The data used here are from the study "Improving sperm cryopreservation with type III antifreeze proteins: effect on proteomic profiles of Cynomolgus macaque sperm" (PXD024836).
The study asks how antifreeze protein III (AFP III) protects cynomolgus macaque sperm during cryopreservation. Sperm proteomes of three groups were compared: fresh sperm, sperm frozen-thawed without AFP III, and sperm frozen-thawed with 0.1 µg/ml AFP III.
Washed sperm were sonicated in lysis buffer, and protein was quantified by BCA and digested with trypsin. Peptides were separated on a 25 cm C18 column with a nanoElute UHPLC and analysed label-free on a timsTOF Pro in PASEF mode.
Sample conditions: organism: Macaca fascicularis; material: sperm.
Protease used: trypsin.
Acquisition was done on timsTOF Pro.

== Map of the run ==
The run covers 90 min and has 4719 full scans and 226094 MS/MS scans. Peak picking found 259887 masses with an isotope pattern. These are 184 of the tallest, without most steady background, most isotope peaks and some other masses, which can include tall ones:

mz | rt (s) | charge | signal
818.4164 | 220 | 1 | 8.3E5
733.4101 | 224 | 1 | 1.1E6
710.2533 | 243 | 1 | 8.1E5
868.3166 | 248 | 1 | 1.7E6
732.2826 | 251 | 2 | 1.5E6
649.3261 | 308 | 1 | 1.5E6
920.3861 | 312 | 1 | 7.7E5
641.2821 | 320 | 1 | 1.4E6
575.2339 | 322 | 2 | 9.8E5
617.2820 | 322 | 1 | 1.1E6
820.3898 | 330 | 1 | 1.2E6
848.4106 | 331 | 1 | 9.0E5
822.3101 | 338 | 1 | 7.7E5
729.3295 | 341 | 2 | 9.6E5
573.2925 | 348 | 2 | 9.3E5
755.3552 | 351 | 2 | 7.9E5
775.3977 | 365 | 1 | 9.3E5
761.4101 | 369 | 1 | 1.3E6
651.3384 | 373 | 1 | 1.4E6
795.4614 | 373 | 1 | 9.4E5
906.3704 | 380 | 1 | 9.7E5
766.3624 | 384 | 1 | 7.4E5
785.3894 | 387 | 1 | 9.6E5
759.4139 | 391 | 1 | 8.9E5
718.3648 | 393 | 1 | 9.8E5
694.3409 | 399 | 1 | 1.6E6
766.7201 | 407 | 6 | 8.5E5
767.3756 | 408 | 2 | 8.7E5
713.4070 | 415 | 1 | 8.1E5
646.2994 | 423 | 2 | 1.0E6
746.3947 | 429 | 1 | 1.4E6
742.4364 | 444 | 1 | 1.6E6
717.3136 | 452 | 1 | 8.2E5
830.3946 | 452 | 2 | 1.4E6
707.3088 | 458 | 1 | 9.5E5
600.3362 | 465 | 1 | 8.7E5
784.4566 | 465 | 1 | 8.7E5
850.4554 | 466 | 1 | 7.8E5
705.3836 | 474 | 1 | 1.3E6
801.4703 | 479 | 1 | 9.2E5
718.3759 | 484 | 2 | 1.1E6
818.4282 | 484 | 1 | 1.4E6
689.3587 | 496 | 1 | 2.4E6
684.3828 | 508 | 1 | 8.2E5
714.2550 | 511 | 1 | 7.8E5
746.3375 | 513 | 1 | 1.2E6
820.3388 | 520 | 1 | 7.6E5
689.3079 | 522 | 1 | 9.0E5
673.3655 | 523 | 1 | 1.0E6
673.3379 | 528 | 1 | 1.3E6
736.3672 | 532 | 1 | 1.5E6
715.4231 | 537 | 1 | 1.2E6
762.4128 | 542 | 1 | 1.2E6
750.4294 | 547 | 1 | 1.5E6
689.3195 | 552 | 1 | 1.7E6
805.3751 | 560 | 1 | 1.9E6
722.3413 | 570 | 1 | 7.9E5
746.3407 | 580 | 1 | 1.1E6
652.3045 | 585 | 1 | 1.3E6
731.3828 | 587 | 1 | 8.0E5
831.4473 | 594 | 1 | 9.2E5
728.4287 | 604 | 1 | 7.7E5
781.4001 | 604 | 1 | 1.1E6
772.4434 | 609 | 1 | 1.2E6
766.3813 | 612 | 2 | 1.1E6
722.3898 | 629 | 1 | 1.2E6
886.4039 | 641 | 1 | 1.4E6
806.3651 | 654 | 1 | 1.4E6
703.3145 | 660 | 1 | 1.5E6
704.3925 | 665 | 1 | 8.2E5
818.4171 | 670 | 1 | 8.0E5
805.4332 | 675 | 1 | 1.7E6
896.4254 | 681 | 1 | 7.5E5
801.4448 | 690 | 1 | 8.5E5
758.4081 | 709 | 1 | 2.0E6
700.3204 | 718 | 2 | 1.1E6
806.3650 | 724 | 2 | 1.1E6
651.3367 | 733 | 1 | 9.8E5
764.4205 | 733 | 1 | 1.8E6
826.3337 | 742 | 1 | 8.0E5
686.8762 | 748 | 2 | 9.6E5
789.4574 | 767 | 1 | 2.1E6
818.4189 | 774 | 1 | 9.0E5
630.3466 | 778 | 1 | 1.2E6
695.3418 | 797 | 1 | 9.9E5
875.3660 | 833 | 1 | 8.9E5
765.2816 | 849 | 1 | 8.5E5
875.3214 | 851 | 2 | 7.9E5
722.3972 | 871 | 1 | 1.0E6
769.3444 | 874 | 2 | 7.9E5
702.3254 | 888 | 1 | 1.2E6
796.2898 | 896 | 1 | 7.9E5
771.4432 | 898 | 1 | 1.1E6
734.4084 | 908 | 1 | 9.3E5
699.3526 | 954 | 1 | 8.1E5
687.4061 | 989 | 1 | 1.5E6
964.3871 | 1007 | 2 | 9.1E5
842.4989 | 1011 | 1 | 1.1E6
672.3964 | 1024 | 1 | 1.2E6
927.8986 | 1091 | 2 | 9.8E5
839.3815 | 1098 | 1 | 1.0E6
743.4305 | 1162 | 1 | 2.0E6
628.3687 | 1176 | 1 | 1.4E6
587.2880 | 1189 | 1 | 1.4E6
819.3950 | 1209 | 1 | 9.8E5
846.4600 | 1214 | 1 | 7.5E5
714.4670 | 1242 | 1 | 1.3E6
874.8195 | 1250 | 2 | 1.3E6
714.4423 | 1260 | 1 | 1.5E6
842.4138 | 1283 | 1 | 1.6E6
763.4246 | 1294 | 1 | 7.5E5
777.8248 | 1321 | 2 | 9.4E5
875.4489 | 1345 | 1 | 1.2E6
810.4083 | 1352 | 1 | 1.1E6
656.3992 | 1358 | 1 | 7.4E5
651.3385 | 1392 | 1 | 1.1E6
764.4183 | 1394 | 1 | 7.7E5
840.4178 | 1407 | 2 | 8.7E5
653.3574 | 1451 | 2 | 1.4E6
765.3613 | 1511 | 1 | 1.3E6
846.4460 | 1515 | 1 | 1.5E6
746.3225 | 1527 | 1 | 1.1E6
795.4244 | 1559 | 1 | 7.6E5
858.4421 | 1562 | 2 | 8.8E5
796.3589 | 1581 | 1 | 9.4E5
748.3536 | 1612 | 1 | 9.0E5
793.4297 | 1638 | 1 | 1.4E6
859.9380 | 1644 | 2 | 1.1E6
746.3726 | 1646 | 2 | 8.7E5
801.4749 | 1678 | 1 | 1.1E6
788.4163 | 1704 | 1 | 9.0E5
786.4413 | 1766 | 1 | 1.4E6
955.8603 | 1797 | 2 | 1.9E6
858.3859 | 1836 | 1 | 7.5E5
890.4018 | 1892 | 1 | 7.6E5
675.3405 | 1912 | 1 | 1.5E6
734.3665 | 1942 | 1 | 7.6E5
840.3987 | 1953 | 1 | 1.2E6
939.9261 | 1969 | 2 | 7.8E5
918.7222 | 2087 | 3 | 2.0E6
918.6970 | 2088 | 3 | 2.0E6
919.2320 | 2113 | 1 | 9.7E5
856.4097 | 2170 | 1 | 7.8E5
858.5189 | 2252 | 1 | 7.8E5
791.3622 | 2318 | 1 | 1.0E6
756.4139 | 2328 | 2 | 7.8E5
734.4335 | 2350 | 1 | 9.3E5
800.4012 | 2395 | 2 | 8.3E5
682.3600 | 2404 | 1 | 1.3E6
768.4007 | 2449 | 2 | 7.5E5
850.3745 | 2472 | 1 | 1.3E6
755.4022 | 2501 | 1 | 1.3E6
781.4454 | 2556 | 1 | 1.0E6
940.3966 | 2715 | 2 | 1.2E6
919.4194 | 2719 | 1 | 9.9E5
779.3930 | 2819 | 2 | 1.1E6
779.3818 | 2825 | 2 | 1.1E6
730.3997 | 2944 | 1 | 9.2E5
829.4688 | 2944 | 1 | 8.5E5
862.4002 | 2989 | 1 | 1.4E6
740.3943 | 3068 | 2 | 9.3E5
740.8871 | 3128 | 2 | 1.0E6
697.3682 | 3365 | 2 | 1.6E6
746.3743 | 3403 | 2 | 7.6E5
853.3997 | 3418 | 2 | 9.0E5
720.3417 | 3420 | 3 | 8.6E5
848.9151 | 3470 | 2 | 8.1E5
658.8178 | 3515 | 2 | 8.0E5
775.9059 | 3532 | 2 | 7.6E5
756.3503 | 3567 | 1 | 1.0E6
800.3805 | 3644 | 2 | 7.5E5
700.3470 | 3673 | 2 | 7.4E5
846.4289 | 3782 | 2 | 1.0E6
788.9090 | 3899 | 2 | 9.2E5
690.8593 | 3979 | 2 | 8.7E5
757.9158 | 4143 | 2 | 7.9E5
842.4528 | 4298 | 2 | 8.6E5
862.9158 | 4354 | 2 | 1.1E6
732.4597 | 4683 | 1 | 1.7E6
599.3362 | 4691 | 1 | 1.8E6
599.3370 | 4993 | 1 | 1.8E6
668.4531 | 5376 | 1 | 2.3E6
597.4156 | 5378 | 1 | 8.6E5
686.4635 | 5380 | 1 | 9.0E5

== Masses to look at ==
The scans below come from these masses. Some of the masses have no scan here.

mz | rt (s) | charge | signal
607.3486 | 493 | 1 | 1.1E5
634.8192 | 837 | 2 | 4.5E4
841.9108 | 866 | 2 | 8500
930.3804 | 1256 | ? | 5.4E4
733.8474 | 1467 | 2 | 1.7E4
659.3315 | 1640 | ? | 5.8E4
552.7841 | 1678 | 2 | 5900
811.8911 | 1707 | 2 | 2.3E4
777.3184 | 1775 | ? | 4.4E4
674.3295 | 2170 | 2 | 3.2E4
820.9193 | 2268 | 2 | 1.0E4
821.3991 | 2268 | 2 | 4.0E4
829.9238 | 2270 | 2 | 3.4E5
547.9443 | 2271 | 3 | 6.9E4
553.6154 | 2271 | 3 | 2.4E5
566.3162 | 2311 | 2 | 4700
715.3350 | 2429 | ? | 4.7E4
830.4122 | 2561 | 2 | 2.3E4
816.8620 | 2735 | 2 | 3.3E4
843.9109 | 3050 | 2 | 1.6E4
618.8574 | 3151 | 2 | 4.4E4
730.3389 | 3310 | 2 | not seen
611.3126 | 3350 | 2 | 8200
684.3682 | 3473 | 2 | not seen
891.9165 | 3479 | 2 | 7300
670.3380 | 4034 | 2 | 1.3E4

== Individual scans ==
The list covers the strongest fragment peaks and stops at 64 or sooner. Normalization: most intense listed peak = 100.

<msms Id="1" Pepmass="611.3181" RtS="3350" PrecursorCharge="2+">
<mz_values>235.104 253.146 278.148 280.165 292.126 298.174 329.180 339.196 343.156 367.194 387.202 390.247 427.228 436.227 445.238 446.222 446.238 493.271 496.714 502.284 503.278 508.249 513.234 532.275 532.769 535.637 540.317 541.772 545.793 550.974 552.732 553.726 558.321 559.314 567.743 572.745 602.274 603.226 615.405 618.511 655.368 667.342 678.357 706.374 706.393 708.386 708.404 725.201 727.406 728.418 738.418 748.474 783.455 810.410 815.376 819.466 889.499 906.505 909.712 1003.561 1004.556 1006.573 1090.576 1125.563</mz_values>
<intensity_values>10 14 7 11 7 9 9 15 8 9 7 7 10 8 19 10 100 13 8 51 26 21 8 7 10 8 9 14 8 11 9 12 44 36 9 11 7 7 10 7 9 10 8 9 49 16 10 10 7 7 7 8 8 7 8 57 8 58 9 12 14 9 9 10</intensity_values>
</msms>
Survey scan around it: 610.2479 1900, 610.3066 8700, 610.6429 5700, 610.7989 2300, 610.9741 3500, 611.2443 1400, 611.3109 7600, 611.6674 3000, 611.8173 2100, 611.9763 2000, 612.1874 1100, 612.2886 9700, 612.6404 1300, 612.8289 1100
Fragment assignments: y2+ = 278.15; y4+ = 446.24; y5+ = 559.31; y5++ = 280.17; y6+ = 706.39; y7+ = 819.47; y8+ = 906.51; y9+ = 1003.56; y9++ = 502.28; y10+ = 1090.58; y10++ = 545.79; y8-NH3++ = 445.24; y9-H2O++ = 493.27; int. PSL = 298.17; int. PSLFL = 558.32; y9+ isotope = 1004.56
Candidate peptides:
1. MSPSLFLPAMK, probability 99%

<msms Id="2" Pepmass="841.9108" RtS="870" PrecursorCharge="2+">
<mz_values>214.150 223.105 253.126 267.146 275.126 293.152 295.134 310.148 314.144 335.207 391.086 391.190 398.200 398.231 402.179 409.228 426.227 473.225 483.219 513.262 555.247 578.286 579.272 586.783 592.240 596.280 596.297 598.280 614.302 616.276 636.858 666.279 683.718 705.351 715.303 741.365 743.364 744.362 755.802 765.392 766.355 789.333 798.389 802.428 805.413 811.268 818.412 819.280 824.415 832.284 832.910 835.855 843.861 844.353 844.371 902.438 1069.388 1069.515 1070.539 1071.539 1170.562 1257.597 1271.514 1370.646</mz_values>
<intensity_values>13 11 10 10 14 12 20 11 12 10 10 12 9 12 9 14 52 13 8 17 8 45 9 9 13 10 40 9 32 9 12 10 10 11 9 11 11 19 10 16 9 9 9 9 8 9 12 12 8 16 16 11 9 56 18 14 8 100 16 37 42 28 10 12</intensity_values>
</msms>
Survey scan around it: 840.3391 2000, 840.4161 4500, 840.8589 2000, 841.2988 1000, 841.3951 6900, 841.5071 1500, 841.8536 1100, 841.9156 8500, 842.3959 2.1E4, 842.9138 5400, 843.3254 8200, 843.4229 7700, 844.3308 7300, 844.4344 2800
Fragment assignments: y7+ = 743.36; y11+ = 1069.52; y12+ = 1170.56; y13+ = 1257.60; b4+ = 426.23; b5+ = 513.26; b6+ = 614.30; y15-NH3++ = 741.37; b3-H2O+ = 295.13; b6-H2O+ = 596.30; prec-H2O++ = 832.91
Candidate peptides:
1. PSQLSTPAASPSASEPR, probability 80%

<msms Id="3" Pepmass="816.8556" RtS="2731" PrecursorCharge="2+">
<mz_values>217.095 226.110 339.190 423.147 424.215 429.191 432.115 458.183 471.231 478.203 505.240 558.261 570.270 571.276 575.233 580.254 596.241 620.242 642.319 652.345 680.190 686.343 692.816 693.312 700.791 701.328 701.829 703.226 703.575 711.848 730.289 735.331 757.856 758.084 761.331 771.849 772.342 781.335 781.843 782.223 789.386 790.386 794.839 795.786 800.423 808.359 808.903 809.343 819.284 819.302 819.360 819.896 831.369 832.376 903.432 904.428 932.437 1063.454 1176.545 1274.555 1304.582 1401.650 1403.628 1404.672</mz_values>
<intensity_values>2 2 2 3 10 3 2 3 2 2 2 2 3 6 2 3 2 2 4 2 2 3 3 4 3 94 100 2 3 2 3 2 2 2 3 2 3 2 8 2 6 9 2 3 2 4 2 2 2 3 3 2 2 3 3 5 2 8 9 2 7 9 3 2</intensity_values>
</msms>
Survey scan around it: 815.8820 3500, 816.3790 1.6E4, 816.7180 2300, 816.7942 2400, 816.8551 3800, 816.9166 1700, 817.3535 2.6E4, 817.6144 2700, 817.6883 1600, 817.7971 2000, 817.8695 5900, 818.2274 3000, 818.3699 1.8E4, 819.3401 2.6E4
Fragment assignments: y4+ = 424.22; y5+ = 571.28; y6+ = 642.32; y7+ = 789.39; y8+ = 903.43; y9+ = 1063.45; y10+ = 1176.55; y12+ = 1304.58; y13+ = 1401.65; y13++ = 701.33; y14++ = 781.34; b6+ = 570.27; b7+ = 730.29; y10-NH3++ = 580.25; y13-NH3++ = 692.82; prec-NH3++ = 808.36; y13-NH3++ isotope = 693.31; y13++ isotope = 701.83
Candidate peptides:
1. AC(cam)PGALC(cam)NFAFYGGK, probability 99%

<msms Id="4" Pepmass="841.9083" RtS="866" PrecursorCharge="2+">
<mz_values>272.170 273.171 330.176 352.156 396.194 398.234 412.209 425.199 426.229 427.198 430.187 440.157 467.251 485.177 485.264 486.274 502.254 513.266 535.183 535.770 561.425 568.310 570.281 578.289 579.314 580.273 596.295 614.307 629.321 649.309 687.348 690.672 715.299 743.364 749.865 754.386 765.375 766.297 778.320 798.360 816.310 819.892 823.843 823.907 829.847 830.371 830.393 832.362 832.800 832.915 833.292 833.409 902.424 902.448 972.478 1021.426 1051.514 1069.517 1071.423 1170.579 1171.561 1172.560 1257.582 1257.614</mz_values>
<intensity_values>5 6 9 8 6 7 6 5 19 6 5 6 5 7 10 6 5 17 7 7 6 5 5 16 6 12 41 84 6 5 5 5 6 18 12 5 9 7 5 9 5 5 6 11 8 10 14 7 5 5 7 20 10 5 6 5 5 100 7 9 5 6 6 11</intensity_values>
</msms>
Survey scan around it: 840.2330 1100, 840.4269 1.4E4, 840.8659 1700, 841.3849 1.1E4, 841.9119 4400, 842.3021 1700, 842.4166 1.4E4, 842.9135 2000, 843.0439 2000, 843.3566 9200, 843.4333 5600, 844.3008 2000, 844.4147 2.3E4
Fragment assignments: y2+ = 272.17; y7+ = 743.36; y8+ = 830.39; y10+ = 972.48; y11+ = 1069.52; y12+ = 1170.58; y13+ = 1257.61; y15++ = 749.87; b4+ = 426.23; b5+ = 513.27; b6+ = 614.31; y11-H2O+ = 1051.51; b6-H2O+ = 596.30; b8-NH3+ = 765.38; prec-H2O++ = 832.92; prec-NH3++ = 833.41
Candidate peptides:
1. PSQLSTPAASPSASEPR, probability 99%

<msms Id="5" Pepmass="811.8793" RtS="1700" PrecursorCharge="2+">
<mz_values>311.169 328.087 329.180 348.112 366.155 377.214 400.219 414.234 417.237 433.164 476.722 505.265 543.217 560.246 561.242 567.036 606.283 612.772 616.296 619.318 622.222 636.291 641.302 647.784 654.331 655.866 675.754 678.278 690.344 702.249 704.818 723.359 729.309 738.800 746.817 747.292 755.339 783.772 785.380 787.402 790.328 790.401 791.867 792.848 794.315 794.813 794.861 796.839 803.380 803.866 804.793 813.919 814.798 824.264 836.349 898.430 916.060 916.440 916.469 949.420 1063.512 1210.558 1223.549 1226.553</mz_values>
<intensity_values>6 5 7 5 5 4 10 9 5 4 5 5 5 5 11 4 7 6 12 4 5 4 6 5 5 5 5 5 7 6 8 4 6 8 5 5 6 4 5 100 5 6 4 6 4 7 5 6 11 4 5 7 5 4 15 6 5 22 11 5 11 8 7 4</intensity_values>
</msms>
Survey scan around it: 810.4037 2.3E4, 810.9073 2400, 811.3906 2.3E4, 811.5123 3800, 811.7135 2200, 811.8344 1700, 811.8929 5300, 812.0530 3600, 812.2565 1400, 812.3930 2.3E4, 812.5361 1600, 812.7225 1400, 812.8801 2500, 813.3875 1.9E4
Fragment assignments: y3+ = 377.21; y5+ = 619.32; y7+ = 787.40; y8+ = 916.44; y9+ = 1063.51; y10+ = 1223.55; y12++ = 704.82; y13++ = 755.34; b3+ = 329.18; b4+ = 400.22; b5+ = 560.25; b7+ = 836.35; y8-H2O+ = 898.43; y13-NH3++ = 746.82; b3-H2O+ = 311.17; b5-NH3+ = 543.22; prec-NH3++ = 803.38; int. PANQMV = 641.30
Candidate peptides:
1. ITNAC(cam)FEPANQMVK, probability 99%

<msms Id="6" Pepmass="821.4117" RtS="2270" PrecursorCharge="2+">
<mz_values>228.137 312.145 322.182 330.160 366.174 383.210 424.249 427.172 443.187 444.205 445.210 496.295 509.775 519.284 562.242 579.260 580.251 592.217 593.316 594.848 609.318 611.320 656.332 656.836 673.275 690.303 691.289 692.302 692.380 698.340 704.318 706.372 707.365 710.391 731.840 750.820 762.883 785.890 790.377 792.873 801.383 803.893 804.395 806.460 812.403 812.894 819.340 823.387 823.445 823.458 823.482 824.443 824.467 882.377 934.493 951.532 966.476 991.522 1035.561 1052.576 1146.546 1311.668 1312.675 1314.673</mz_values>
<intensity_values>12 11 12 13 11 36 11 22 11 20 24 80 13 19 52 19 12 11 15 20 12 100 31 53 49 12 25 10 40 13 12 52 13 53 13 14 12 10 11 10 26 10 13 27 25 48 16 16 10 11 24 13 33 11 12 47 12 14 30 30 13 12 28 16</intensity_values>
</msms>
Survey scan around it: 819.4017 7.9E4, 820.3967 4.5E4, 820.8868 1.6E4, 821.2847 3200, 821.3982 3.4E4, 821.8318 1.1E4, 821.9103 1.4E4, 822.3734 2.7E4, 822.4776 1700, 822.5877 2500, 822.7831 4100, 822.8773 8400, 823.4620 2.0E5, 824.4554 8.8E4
Fragment assignments: -
Candidate peptides: unassigned

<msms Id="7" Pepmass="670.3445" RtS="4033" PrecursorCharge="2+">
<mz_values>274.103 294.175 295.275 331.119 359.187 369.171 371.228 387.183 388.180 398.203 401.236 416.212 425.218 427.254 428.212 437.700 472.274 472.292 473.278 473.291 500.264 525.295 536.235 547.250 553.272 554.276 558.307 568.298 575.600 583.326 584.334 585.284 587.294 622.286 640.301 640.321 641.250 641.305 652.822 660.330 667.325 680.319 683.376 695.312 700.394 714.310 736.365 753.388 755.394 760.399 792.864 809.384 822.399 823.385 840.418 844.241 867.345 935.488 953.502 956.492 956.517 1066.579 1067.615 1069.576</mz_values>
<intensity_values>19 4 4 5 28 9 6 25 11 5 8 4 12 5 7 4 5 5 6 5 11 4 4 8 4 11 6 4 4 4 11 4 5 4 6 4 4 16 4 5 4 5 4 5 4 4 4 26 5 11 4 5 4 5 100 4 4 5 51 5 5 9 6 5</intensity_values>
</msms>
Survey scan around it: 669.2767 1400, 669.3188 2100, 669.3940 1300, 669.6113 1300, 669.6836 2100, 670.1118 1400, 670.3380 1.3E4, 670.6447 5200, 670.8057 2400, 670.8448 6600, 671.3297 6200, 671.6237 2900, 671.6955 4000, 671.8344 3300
Fragment assignments: y2+ = 294.18; y3+ = 425.22; y4+ = 553.27; y5+ = 640.32; y6+ = 753.39; y7+ = 840.42; y8+ = 953.50; y9+ = 1066.58; b3+ = 274.10; b4+ = 387.18; b5+ = 500.26; b6+ = 587.29; b7+ = 700.39; y5-H2O+ = 622.29; y6-NH3+ = 736.37; y7-H2O+ = 822.40; y7-NH3+ = 823.39; y8-H2O+ = 935.49; y9-NH3++ = 525.30; b4-H2O+ = 369.17; a4+ = 359.19; a5+ = 472.27; int. LSLS = 401.24; int. SLSQ = 416.21
Candidate peptides:
1. TGDLLSLSQMFK, probability 99%

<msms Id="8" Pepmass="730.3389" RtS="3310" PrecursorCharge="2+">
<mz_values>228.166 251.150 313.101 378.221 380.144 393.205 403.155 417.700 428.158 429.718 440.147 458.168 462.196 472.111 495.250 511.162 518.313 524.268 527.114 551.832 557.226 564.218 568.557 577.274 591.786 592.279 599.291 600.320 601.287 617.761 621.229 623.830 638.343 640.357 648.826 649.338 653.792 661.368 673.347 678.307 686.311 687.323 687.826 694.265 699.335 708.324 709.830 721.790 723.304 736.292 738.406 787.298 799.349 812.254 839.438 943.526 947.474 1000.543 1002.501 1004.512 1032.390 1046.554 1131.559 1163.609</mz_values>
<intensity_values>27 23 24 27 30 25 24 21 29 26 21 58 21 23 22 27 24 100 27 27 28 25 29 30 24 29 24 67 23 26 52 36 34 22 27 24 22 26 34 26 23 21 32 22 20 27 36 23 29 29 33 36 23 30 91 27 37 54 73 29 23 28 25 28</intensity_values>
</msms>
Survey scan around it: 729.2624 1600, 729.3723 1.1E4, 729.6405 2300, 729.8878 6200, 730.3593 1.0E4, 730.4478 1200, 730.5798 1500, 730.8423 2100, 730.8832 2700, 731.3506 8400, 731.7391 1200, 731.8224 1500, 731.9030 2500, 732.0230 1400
Fragment assignments: y4+ = 524.27; y6+ = 738.41; y7+ = 839.44; y8+ = 1002.50; b4+ = 458.17; b5+ = 621.23; y10-H2O++ = 591.79; y10-NH3++ = 592.28
Candidate peptides:
1. C(cam)VSQ(-nh3)YTTIYDVK, probability 40%

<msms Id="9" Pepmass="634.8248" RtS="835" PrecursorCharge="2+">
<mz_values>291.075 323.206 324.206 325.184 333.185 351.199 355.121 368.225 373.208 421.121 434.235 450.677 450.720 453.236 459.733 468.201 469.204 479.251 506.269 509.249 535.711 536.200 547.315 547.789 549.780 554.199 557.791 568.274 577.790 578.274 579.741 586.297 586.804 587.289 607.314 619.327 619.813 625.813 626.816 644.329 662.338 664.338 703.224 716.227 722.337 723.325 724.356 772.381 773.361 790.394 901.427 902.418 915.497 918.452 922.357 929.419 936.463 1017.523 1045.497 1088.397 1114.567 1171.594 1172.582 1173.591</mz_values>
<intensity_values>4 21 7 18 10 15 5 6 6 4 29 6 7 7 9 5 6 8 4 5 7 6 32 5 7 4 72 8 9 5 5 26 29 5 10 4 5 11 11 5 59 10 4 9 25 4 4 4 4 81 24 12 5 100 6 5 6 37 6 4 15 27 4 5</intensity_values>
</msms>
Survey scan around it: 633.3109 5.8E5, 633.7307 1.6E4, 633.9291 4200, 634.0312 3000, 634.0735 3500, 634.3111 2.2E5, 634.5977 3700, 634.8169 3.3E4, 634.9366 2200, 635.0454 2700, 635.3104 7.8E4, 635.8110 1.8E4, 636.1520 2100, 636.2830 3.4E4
Fragment assignments: y3+ = 333.19; y4+ = 434.24; y5+ = 547.32; y6+ = 662.34; y7+ = 790.39; y8+ = 918.45; y8++ = 459.73; y9+ = 1017.52; y10+ = 1114.57; y10++ = 557.79; y11+ = 1171.59; y11++ = 586.30; b4+ = 351.20; b5+ = 479.25; b6+ = 607.31; b7+ = 722.34; b9+ = 936.46; y6-H2O+ = 644.33; y7-H2O+ = 772.38; y7-NH3+ = 773.36; y8-NH3+ = 901.43; y8-H2O++ = 450.72; y11-NH3++ = 577.79; a4+ = 323.21; prec-H2O++ = 625.81; int. PVQ = 325.18; y11++ isotope = 586.80
Candidate peptides:
1. PGPVQQDLTSAR, probability 99%

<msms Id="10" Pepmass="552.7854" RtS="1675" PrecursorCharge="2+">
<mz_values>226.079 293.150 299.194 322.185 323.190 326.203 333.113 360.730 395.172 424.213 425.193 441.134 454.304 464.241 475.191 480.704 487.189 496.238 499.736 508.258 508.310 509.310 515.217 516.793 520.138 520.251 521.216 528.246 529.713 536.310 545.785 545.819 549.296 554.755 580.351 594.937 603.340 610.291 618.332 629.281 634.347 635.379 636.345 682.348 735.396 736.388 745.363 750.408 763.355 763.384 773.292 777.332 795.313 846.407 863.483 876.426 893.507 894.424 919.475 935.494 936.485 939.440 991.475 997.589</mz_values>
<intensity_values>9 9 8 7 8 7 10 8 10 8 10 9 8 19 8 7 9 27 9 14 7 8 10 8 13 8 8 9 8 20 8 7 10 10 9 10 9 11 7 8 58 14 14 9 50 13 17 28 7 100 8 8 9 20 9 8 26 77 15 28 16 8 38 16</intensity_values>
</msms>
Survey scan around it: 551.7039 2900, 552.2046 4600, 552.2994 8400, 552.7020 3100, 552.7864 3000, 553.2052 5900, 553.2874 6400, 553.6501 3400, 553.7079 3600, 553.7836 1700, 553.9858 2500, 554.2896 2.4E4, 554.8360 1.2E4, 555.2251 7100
Fragment assignments: y4+ = 464.24; y6+ = 634.35; y7+ = 763.38; y8+ = 894.42; y9+ = 991.48; y9++ = 496.24; b5+ = 528.25
Candidate peptides:
1. IPMEGLTTSR, probability 99%

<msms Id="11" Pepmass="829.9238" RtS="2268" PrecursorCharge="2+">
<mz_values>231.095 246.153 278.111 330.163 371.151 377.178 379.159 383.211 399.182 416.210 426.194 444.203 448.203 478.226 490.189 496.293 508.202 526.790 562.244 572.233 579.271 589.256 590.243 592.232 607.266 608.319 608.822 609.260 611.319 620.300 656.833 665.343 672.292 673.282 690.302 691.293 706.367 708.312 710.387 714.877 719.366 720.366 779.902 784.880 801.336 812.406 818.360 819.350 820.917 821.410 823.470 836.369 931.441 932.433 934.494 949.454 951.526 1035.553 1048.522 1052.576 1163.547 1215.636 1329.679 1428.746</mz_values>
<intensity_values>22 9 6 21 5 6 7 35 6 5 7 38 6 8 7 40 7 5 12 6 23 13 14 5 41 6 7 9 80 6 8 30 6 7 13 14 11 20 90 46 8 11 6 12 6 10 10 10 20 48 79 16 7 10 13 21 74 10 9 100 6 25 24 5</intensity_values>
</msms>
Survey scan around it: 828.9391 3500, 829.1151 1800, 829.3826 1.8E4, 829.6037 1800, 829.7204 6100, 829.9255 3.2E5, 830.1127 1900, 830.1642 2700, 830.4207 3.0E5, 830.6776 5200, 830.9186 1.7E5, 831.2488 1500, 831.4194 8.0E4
Fragment assignments: y2+ = 246.15; y3+ = 383.21; y4+ = 496.29; y5+ = 611.32; y6+ = 710.39; y7+ = 823.47; y8+ = 951.53; y9+ = 1052.58; y9++ = 526.79; y10+ = 1215.64; y10++ = 608.32; y11+ = 1329.68; y11++ = 665.34; y12+ = 1428.75; y12++ = 714.88; b2+ = 231.10; b3+ = 330.16; b4+ = 444.20; b5+ = 607.27; b6+ = 708.31; b7+ = 836.37; b8+ = 949.45; b9+ = 1048.52; b10+ = 1163.55; y8-NH3+ = 934.49; y9-NH3+ = 1035.55; y11-NH3++ = 656.83; y12-NH3++ = 706.37; b4-H2O+ = 426.19; b5-H2O+ = 589.26; b5-NH3+ = 590.24; b6-H2O+ = 690.30; b6-NH3+ = 691.29; b7-H2O+ = 818.36; b7-NH3+ = 819.35; b8-H2O+ = 931.44; b8-NH3+ = 932.43; a4+ = 416.21; a5+ = 579.27; prec-H2O++ = 820.92; prec-NH3++ = 821.41; int. NY = 278.11; int. VNY = 377.18; int. NYT = 379.16; int. VNYT = 478.23; y10++ isotope = 608.82
Candidate peptides:
1. TEVNYTQLVDLHAR, probability 99%

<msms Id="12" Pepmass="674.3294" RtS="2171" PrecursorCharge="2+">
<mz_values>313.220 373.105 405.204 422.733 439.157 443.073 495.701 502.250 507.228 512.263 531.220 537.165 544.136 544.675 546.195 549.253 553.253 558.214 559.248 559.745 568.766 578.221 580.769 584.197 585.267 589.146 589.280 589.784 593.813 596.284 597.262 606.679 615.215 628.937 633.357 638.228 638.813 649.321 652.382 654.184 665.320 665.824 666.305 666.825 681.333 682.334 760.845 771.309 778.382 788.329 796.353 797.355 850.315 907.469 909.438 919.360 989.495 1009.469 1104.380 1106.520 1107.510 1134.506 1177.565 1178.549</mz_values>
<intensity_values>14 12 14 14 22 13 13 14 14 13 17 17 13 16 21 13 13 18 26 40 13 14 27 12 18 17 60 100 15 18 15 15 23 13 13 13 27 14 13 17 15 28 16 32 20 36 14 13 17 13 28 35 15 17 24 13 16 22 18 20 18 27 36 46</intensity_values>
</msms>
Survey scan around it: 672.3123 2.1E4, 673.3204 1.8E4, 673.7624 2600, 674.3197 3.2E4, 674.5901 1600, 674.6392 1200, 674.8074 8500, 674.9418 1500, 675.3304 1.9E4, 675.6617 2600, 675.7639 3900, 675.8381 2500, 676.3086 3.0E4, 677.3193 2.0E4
Fragment assignments: y5+ = 681.33; y6+ = 796.35; y7+ = 909.44; y9+ = 1106.52; y10+ = 1177.57; y10++ = 589.28; y11++ = 638.81; y10-NH3++ = 580.77; b7-H2O+ = 649.32; prec-H2O++ = 665.32; prec-NH3++ = 665.82
Candidate peptides:
1. AVAS(-h2o)QLDC(cam)NFLK, probability 85%

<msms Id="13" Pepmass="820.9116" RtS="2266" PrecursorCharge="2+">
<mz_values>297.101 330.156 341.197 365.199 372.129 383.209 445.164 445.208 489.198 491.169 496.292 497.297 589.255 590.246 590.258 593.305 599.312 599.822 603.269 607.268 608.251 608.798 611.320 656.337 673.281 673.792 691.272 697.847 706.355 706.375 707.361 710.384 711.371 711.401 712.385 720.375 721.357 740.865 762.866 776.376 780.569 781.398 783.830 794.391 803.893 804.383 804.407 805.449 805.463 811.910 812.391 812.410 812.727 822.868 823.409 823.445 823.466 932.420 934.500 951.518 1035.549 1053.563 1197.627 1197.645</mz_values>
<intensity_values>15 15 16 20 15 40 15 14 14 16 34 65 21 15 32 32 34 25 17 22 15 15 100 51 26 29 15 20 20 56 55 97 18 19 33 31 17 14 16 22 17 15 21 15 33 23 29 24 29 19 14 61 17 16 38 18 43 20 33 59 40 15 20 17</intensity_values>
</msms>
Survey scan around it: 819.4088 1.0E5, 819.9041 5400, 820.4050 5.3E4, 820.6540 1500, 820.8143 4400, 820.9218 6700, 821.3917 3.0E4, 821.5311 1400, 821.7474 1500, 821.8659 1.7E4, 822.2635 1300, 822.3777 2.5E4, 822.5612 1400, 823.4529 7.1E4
Relative to scan 11, the neutral mass is about 18.02 Da lighter. Shared peaks include scan 11's b3+, b5+, y3+, y4+, y5+, y6+, y7+ and y8+. Shifted by that mass, divided by the ion's charge: scan 11's y10+ to 1197.63, y10++ to 599.31, y11++ to 656.34.
Fragment assignments: y3+ = 383.21; y4+ = 496.29; y5+ = 611.32; y6+ = 710.38; y7+ = 823.47; y8+ = 951.52; y10+ = 1197.63; y10++ = 599.31; y11++ = 656.34; b3+ = 330.16; b5+ = 607.27; y3-H2O+ = 365.20; y5-H2O+ = 593.31; y7-H2O+ = 805.46; y8-NH3+ = 934.50; b5-H2O+ = 589.26; b5-NH3+ = 590.25; b6-NH3+ = 673.28; prec-H2O++ = 811.91; prec-NH3++ = 812.41; int. NYT(-h2o)Q = 489.20
Candidate peptides:
1. TEVNYT(-h2o)QLVDLHAR, probability 90%

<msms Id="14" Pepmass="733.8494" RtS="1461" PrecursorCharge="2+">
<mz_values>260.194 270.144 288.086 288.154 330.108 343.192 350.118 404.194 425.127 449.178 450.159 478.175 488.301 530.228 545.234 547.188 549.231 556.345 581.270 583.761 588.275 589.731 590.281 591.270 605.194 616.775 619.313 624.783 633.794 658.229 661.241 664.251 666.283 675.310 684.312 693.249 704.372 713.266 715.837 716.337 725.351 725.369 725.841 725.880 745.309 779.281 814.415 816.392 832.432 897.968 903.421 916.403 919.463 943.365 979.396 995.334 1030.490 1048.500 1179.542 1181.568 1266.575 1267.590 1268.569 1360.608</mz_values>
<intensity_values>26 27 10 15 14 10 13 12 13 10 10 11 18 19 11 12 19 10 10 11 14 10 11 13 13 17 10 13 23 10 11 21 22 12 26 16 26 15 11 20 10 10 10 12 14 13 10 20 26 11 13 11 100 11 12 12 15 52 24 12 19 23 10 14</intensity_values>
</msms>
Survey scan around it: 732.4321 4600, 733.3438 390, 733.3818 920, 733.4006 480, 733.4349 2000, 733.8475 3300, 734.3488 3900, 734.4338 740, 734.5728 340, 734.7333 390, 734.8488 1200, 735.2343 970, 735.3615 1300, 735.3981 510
Fragment assignments: y2+ = 260.19; y4+ = 488.30; y6+ = 704.37; y7+ = 832.43; y8+ = 919.46; y9+ = 1048.50; y10+ = 1179.54; y10++ = 590.28; y11+ = 1266.58; y11++ = 633.79; y12++ = 684.31; b3+ = 288.15; b9+ = 979.40; y7-H2O+ = 814.42; y9-H2O+ = 1030.49; y10-H2O++ = 581.27; y11-H2O++ = 624.78; y12-H2O++ = 675.31; b3-H2O+ = 270.14; b5-H2O+ = 530.23; b7-H2O+ = 745.31
Candidate peptides:
1. VTSMESQTDDIIK, probability 99%

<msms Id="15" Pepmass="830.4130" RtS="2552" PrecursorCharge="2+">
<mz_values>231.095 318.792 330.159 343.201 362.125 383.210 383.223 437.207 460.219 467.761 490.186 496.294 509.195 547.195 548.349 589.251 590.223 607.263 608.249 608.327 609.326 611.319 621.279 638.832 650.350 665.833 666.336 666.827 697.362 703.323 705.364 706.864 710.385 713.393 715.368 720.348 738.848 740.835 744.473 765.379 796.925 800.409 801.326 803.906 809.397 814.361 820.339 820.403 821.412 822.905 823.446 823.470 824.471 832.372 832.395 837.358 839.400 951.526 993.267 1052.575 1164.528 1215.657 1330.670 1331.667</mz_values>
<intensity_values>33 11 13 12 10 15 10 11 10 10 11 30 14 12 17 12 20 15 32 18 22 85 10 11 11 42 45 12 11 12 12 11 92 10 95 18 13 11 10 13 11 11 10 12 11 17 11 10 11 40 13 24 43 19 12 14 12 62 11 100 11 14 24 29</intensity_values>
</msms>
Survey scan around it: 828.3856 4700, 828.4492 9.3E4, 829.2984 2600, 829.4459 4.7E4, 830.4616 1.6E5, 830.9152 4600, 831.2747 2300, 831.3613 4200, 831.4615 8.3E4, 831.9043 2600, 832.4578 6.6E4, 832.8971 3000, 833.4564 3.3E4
Against scan 11, the neutral mass is about 0.98 Da heavier. Recurring here: scan 11's y3+, y4+, y5+, y6+, y7+, y8+, y9+ and y10++. Moved by the same mass, divided by the ion's charge: that scan's b5+ to 608.25, b7+ to 837.36, b10+ to 1164.53, y11+ to 1330.67, y11++ to 665.83.
Fragment assignments: y3+ = 383.21; y4+ = 496.29; y5+ = 611.32; y6+ = 710.39; y7+ = 823.47; y8+ = 951.53; y9+ = 1052.58; y10++ = 608.33; y11+ = 1330.67; y11++ = 665.83; y12++ = 715.37; b2+ = 231.10; b3+ = 330.16; b5+ = 608.25; b7+ = 837.36; b10+ = 1164.53; prec-H2O++ = 821.41; int. DLHA = 437.21; y11++ isotope = 666.34; y11+ isotope = 1331.67
Candidate peptides:
1. TEVN(deam)YTQLVDLHAR, probability 98%

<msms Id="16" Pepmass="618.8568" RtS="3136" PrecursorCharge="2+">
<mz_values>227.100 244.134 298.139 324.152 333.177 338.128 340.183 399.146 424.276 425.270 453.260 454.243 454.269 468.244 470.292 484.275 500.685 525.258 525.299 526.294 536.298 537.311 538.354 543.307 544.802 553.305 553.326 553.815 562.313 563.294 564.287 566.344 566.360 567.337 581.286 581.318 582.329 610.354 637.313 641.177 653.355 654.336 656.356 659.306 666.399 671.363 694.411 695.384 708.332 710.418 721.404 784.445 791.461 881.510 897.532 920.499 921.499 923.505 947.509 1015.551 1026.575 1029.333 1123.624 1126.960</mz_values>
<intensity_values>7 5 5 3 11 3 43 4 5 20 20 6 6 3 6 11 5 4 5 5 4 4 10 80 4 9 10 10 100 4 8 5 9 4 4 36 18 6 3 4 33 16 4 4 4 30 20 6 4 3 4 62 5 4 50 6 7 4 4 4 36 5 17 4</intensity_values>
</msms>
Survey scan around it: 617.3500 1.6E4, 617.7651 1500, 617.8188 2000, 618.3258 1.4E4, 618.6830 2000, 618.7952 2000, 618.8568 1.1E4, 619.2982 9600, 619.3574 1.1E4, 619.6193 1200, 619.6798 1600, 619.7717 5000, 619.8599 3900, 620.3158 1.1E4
Fragment assignments: y3+ = 333.18; y5+ = 543.31; y6+ = 671.36; y7+ = 784.45; y8+ = 897.53; y9+ = 1026.58; y10+ = 1123.62; y10++ = 562.31; b3+ = 340.18; b4+ = 453.26; b5+ = 566.36; b6+ = 694.41; b7+ = 791.46; y5-H2O+ = 525.30; y5-NH3+ = 526.29; y6-H2O+ = 653.36; y6-NH3+ = 654.34; y10-H2O++ = 553.31; y10-NH3++ = 553.82; a4+ = 425.27; a5+ = 538.35; prec-NH3++ = 610.35; int. PE = 227.10; int. QPLE = 468.24; int. ELLQ = 484.28
Candidate peptides:
1. LPELLQPLEGK, probability 65%
2. IPELLQPLEGK, probability 35%

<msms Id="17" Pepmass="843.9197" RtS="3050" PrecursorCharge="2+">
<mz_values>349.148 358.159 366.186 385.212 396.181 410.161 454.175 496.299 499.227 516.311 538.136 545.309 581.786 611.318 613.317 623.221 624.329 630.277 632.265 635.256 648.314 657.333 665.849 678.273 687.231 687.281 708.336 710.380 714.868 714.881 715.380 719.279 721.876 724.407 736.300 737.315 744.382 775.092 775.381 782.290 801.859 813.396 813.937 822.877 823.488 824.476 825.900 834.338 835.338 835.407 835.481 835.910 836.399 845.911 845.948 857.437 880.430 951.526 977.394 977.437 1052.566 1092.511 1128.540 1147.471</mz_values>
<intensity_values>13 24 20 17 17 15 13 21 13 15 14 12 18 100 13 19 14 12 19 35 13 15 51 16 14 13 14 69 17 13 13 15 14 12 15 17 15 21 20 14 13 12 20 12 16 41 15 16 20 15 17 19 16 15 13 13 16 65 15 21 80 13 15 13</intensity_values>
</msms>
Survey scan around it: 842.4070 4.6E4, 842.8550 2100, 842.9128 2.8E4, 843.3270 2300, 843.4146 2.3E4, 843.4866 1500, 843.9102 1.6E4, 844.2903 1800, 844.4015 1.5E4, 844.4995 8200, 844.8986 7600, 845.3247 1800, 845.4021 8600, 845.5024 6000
Against scan 11, this peptide measures about 27.99 Da heavier. The peaks in common include that scan's y4+, y5+, y6+, y7+, y8+, y9+ and y12++. Shifted by that mass: that scan's b3+ to 358.16, b5+ to 635.26, b6+ to 736.30, b8+ to 977.44.
Fragment assignments: y4+ = 496.30; y5+ = 611.32; y6+ = 710.38; y7+ = 823.49; y8+ = 951.53; y9+ = 1052.57; y12++ = 714.88; b3+ = 358.16; b5+ = 635.26; b6+ = 736.30; b8+ = 977.44; y3-NH3+ = 366.19; b6-NH3+ = 719.28; prec-NH3++ = 835.41; y12++ isotope = 715.38; prec-NH3++ isotope = 835.91
Candidate peptides:
1. (fo)-TEVNYTQLVDLHAR, probability 85%

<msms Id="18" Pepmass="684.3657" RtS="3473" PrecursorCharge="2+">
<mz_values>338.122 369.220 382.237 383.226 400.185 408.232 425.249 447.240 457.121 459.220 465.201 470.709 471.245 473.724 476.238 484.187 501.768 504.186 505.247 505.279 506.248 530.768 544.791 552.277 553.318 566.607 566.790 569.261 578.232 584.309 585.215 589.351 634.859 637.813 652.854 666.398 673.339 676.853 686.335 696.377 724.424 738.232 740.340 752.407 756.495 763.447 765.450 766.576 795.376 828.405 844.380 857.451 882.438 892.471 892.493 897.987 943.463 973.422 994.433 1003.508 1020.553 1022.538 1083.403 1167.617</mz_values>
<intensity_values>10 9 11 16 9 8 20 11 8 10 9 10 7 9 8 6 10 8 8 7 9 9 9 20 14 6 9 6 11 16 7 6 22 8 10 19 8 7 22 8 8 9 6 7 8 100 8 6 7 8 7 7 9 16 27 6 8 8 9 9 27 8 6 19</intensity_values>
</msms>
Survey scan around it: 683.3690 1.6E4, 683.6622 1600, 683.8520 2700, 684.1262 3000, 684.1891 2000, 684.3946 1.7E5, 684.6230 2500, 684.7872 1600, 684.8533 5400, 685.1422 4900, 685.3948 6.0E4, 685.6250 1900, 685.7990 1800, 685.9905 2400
Fragment assignments: y4+ = 553.32; y5+ = 666.40; y6+ = 763.45; y6++ = 382.24; y7+ = 892.49; y8+ = 1020.55; y9+ = 1167.62; y9++ = 584.31; b4+ = 476.24; b8+ = 943.46; y3-NH3+ = 408.23; y8-NH3+ = 1003.51; y8-H2O++ = 501.77; b4-NH3+ = 459.22
Candidate peptides:
1. TVFQEPIQLHR, probability 99%

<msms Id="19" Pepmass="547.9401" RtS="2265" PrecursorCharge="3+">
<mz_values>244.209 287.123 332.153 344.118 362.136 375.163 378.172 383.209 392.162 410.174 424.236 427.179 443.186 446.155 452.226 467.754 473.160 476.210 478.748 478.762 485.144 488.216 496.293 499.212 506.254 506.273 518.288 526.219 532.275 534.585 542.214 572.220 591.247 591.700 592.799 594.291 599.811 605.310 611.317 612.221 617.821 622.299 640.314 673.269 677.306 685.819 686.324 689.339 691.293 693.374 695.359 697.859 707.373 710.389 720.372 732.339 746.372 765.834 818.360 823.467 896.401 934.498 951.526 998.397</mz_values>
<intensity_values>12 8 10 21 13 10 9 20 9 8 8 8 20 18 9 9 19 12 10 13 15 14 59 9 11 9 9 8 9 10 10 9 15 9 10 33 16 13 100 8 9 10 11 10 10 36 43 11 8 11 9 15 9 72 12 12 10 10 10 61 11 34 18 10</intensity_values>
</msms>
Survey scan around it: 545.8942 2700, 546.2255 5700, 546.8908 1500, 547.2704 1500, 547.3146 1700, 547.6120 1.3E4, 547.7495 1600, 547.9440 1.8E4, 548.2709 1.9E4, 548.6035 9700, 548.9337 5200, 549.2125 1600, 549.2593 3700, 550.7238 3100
Fragment assignments: y3+ = 383.21; y4+ = 496.29; y5+ = 611.32; y6+ = 710.39; y7+ = 823.47; y8+ = 951.53; b4+ = 427.18; b6+ = 691.29; y5-NH3+ = 594.29; y8-NH3+ = 934.50; y8-NH3++ = 467.75; y10-NH3++ = 599.81; y12-NH3++ = 697.86; b5-H2O+ = 572.22; b6-H2O+ = 673.27; int. YTQL = 506.25
Candidate peptides:
1. TEVN(-nh3)YTQLVDLHAR, probability 45%
2. TEVNYTQ(-nh3)LVDLHAR, probability 20%

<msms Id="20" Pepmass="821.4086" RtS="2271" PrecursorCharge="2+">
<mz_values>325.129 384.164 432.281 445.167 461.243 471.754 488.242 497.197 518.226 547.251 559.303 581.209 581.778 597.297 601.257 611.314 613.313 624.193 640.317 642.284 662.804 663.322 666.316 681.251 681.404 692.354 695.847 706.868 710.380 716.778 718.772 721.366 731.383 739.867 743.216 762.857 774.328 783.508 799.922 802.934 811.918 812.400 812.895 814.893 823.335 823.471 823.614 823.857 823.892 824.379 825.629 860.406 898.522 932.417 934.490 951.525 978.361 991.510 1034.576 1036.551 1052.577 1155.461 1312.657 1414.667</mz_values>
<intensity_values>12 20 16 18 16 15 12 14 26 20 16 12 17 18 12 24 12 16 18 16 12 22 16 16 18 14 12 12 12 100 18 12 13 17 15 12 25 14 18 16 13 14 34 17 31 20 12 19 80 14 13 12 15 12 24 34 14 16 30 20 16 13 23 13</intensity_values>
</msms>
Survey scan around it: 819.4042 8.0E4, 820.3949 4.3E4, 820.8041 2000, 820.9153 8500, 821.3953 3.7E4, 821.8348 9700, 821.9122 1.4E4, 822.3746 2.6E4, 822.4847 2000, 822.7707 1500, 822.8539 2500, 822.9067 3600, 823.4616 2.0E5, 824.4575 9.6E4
Fragment assignments: y5+ = 611.31; y6+ = 710.38; y7+ = 823.47; y8+ = 951.53; y9+ = 1052.58; y11+ = 1312.66; b8+ = 932.42; y8-NH3+ = 934.49; y9-H2O+ = 1034.58; prec-H2O++ = 812.40; prec-NH3++ = 812.90
Candidate peptides:
1. TEVN(-nh3)YTQLVDLHAR, probability 40%

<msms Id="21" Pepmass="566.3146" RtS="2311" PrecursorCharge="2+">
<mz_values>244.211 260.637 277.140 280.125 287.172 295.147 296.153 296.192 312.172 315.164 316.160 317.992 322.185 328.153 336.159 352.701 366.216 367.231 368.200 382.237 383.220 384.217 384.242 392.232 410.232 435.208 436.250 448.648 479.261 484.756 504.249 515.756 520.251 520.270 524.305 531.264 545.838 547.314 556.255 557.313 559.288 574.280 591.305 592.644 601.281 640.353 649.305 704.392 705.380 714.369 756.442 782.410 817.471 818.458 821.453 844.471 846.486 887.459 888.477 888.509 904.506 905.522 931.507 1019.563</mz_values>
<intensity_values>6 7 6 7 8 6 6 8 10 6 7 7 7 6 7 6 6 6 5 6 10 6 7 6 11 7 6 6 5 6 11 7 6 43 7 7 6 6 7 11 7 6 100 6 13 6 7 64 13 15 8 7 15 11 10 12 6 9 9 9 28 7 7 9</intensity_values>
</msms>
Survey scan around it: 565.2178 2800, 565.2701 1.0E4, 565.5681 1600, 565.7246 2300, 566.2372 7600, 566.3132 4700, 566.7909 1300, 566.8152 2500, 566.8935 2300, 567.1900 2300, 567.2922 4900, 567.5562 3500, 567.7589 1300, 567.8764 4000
Fragment assignments: y2+ = 312.17; y3+ = 383.22; y4+ = 520.27; y5+ = 591.31; y5++ = 296.15; y6+ = 704.39; y6++ = 352.70; y7+ = 817.47; y8+ = 904.51; b3+ = 315.16; b9++ = 479.26; y2-NH3+ = 295.15; y5-NH3+ = 574.28; b4-H2O+ = 410.23; b5-NH3+ = 524.31; b7-H2O++ = 366.22; a3+ = 287.17; prec-H2O++ = 557.31; int. IAH = 322.19
Candidate peptides:
1. LNSLIAHAHR, probability 99%

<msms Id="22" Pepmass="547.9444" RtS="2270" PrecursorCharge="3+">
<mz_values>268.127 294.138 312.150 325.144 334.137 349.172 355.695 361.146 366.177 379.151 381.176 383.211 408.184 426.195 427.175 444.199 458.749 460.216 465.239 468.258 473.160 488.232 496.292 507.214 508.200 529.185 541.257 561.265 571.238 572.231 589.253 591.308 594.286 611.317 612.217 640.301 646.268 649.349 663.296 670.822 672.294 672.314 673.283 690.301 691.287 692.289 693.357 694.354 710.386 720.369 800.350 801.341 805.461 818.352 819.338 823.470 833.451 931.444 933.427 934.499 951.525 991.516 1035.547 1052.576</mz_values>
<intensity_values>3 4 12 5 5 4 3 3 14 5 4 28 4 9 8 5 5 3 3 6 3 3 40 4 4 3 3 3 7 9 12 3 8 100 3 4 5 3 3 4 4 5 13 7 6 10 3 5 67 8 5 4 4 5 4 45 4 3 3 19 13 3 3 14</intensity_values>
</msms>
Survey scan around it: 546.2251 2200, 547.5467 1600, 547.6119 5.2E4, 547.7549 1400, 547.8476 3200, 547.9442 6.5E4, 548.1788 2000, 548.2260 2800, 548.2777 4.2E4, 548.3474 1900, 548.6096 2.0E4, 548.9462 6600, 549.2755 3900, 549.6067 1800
Fragment assignments: -
Candidate peptides: no confident match

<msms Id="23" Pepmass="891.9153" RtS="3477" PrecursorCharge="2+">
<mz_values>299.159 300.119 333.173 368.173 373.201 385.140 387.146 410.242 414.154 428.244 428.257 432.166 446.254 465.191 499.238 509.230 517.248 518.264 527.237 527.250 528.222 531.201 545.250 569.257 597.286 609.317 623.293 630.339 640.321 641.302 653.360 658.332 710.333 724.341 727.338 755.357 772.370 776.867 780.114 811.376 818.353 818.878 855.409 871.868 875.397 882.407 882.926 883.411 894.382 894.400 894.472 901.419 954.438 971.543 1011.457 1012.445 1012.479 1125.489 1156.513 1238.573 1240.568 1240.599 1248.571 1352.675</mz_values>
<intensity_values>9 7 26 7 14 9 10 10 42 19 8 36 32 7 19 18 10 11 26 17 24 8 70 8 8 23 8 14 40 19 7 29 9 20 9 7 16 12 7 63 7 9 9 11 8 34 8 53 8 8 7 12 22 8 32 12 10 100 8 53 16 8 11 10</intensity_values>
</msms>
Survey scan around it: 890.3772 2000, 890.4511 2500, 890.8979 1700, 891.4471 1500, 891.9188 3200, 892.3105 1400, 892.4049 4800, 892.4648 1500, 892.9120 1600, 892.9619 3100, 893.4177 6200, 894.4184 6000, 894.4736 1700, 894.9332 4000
Fragment assignments: y3+ = 333.17; y4+ = 446.25; y5+ = 609.32; y6+ = 724.34; y7+ = 811.38; y8+ = 882.41; y9+ = 1011.46; y10+ = 1125.49; y11+ = 1238.57; y14++ = 776.87; b4+ = 432.17; b5+ = 545.25; b6+ = 658.33; b7+ = 772.37; b8+ = 901.42; y4-H2O+ = 428.24; y15-NH3++ = 818.88; b3-H2O+ = 300.12; b4-H2O+ = 414.15; b5-H2O+ = 527.24; b5-NH3+ = 528.22; b6-H2O+ = 640.32; b6-NH3+ = 641.30; b9-H2O+ = 954.44; a6+ = 630.34
Candidate peptides:
1. ETSNLINEASDYLEGK, probability 99%

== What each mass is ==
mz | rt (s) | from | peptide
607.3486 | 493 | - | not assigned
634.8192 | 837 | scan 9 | PGPVQQDLTSAR
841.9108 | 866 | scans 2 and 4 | PSQLSTPAASPSASEPR
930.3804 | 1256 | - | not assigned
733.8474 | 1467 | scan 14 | VTSMESQTDDIIK
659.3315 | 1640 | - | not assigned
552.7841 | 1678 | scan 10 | IPMEGLTTSR
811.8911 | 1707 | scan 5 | ITNAC(cam)FEPANQMVK
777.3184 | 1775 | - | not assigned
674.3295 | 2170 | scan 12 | AVAS(-h2o)QLDC(cam)NFLK
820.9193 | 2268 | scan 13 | TEVNYT(-h2o)QLVDLHAR
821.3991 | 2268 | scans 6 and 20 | TEVN(-nh3)YTQLVDLHAR (only a guess)
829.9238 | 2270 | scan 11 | TEVNYTQLVDLHAR
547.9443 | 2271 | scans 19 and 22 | TEVN(-nh3)YTQLVDLHAR (only a guess)
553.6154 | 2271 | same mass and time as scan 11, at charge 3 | TEVNYTQLVDLHAR
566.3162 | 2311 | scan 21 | LNSLIAHAHR
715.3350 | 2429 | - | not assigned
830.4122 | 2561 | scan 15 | TEVN(deam)YTQLVDLHAR
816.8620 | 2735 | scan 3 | AC(cam)PGALC(cam)NFAFYGGK
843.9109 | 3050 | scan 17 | (fo)-TEVNYTQLVDLHAR
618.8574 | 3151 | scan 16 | LPELLQPLEGK (I or L uncertain)
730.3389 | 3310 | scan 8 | C(cam)VSQ(-nh3)YTTIYDVK (only a guess)
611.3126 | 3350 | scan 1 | MSPSLFLPAMK
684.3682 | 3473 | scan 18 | TVFQEPIQLHR
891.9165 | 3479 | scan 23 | ETSNLINEASDYLEGK
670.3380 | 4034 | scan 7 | TGDLLSLSQMFK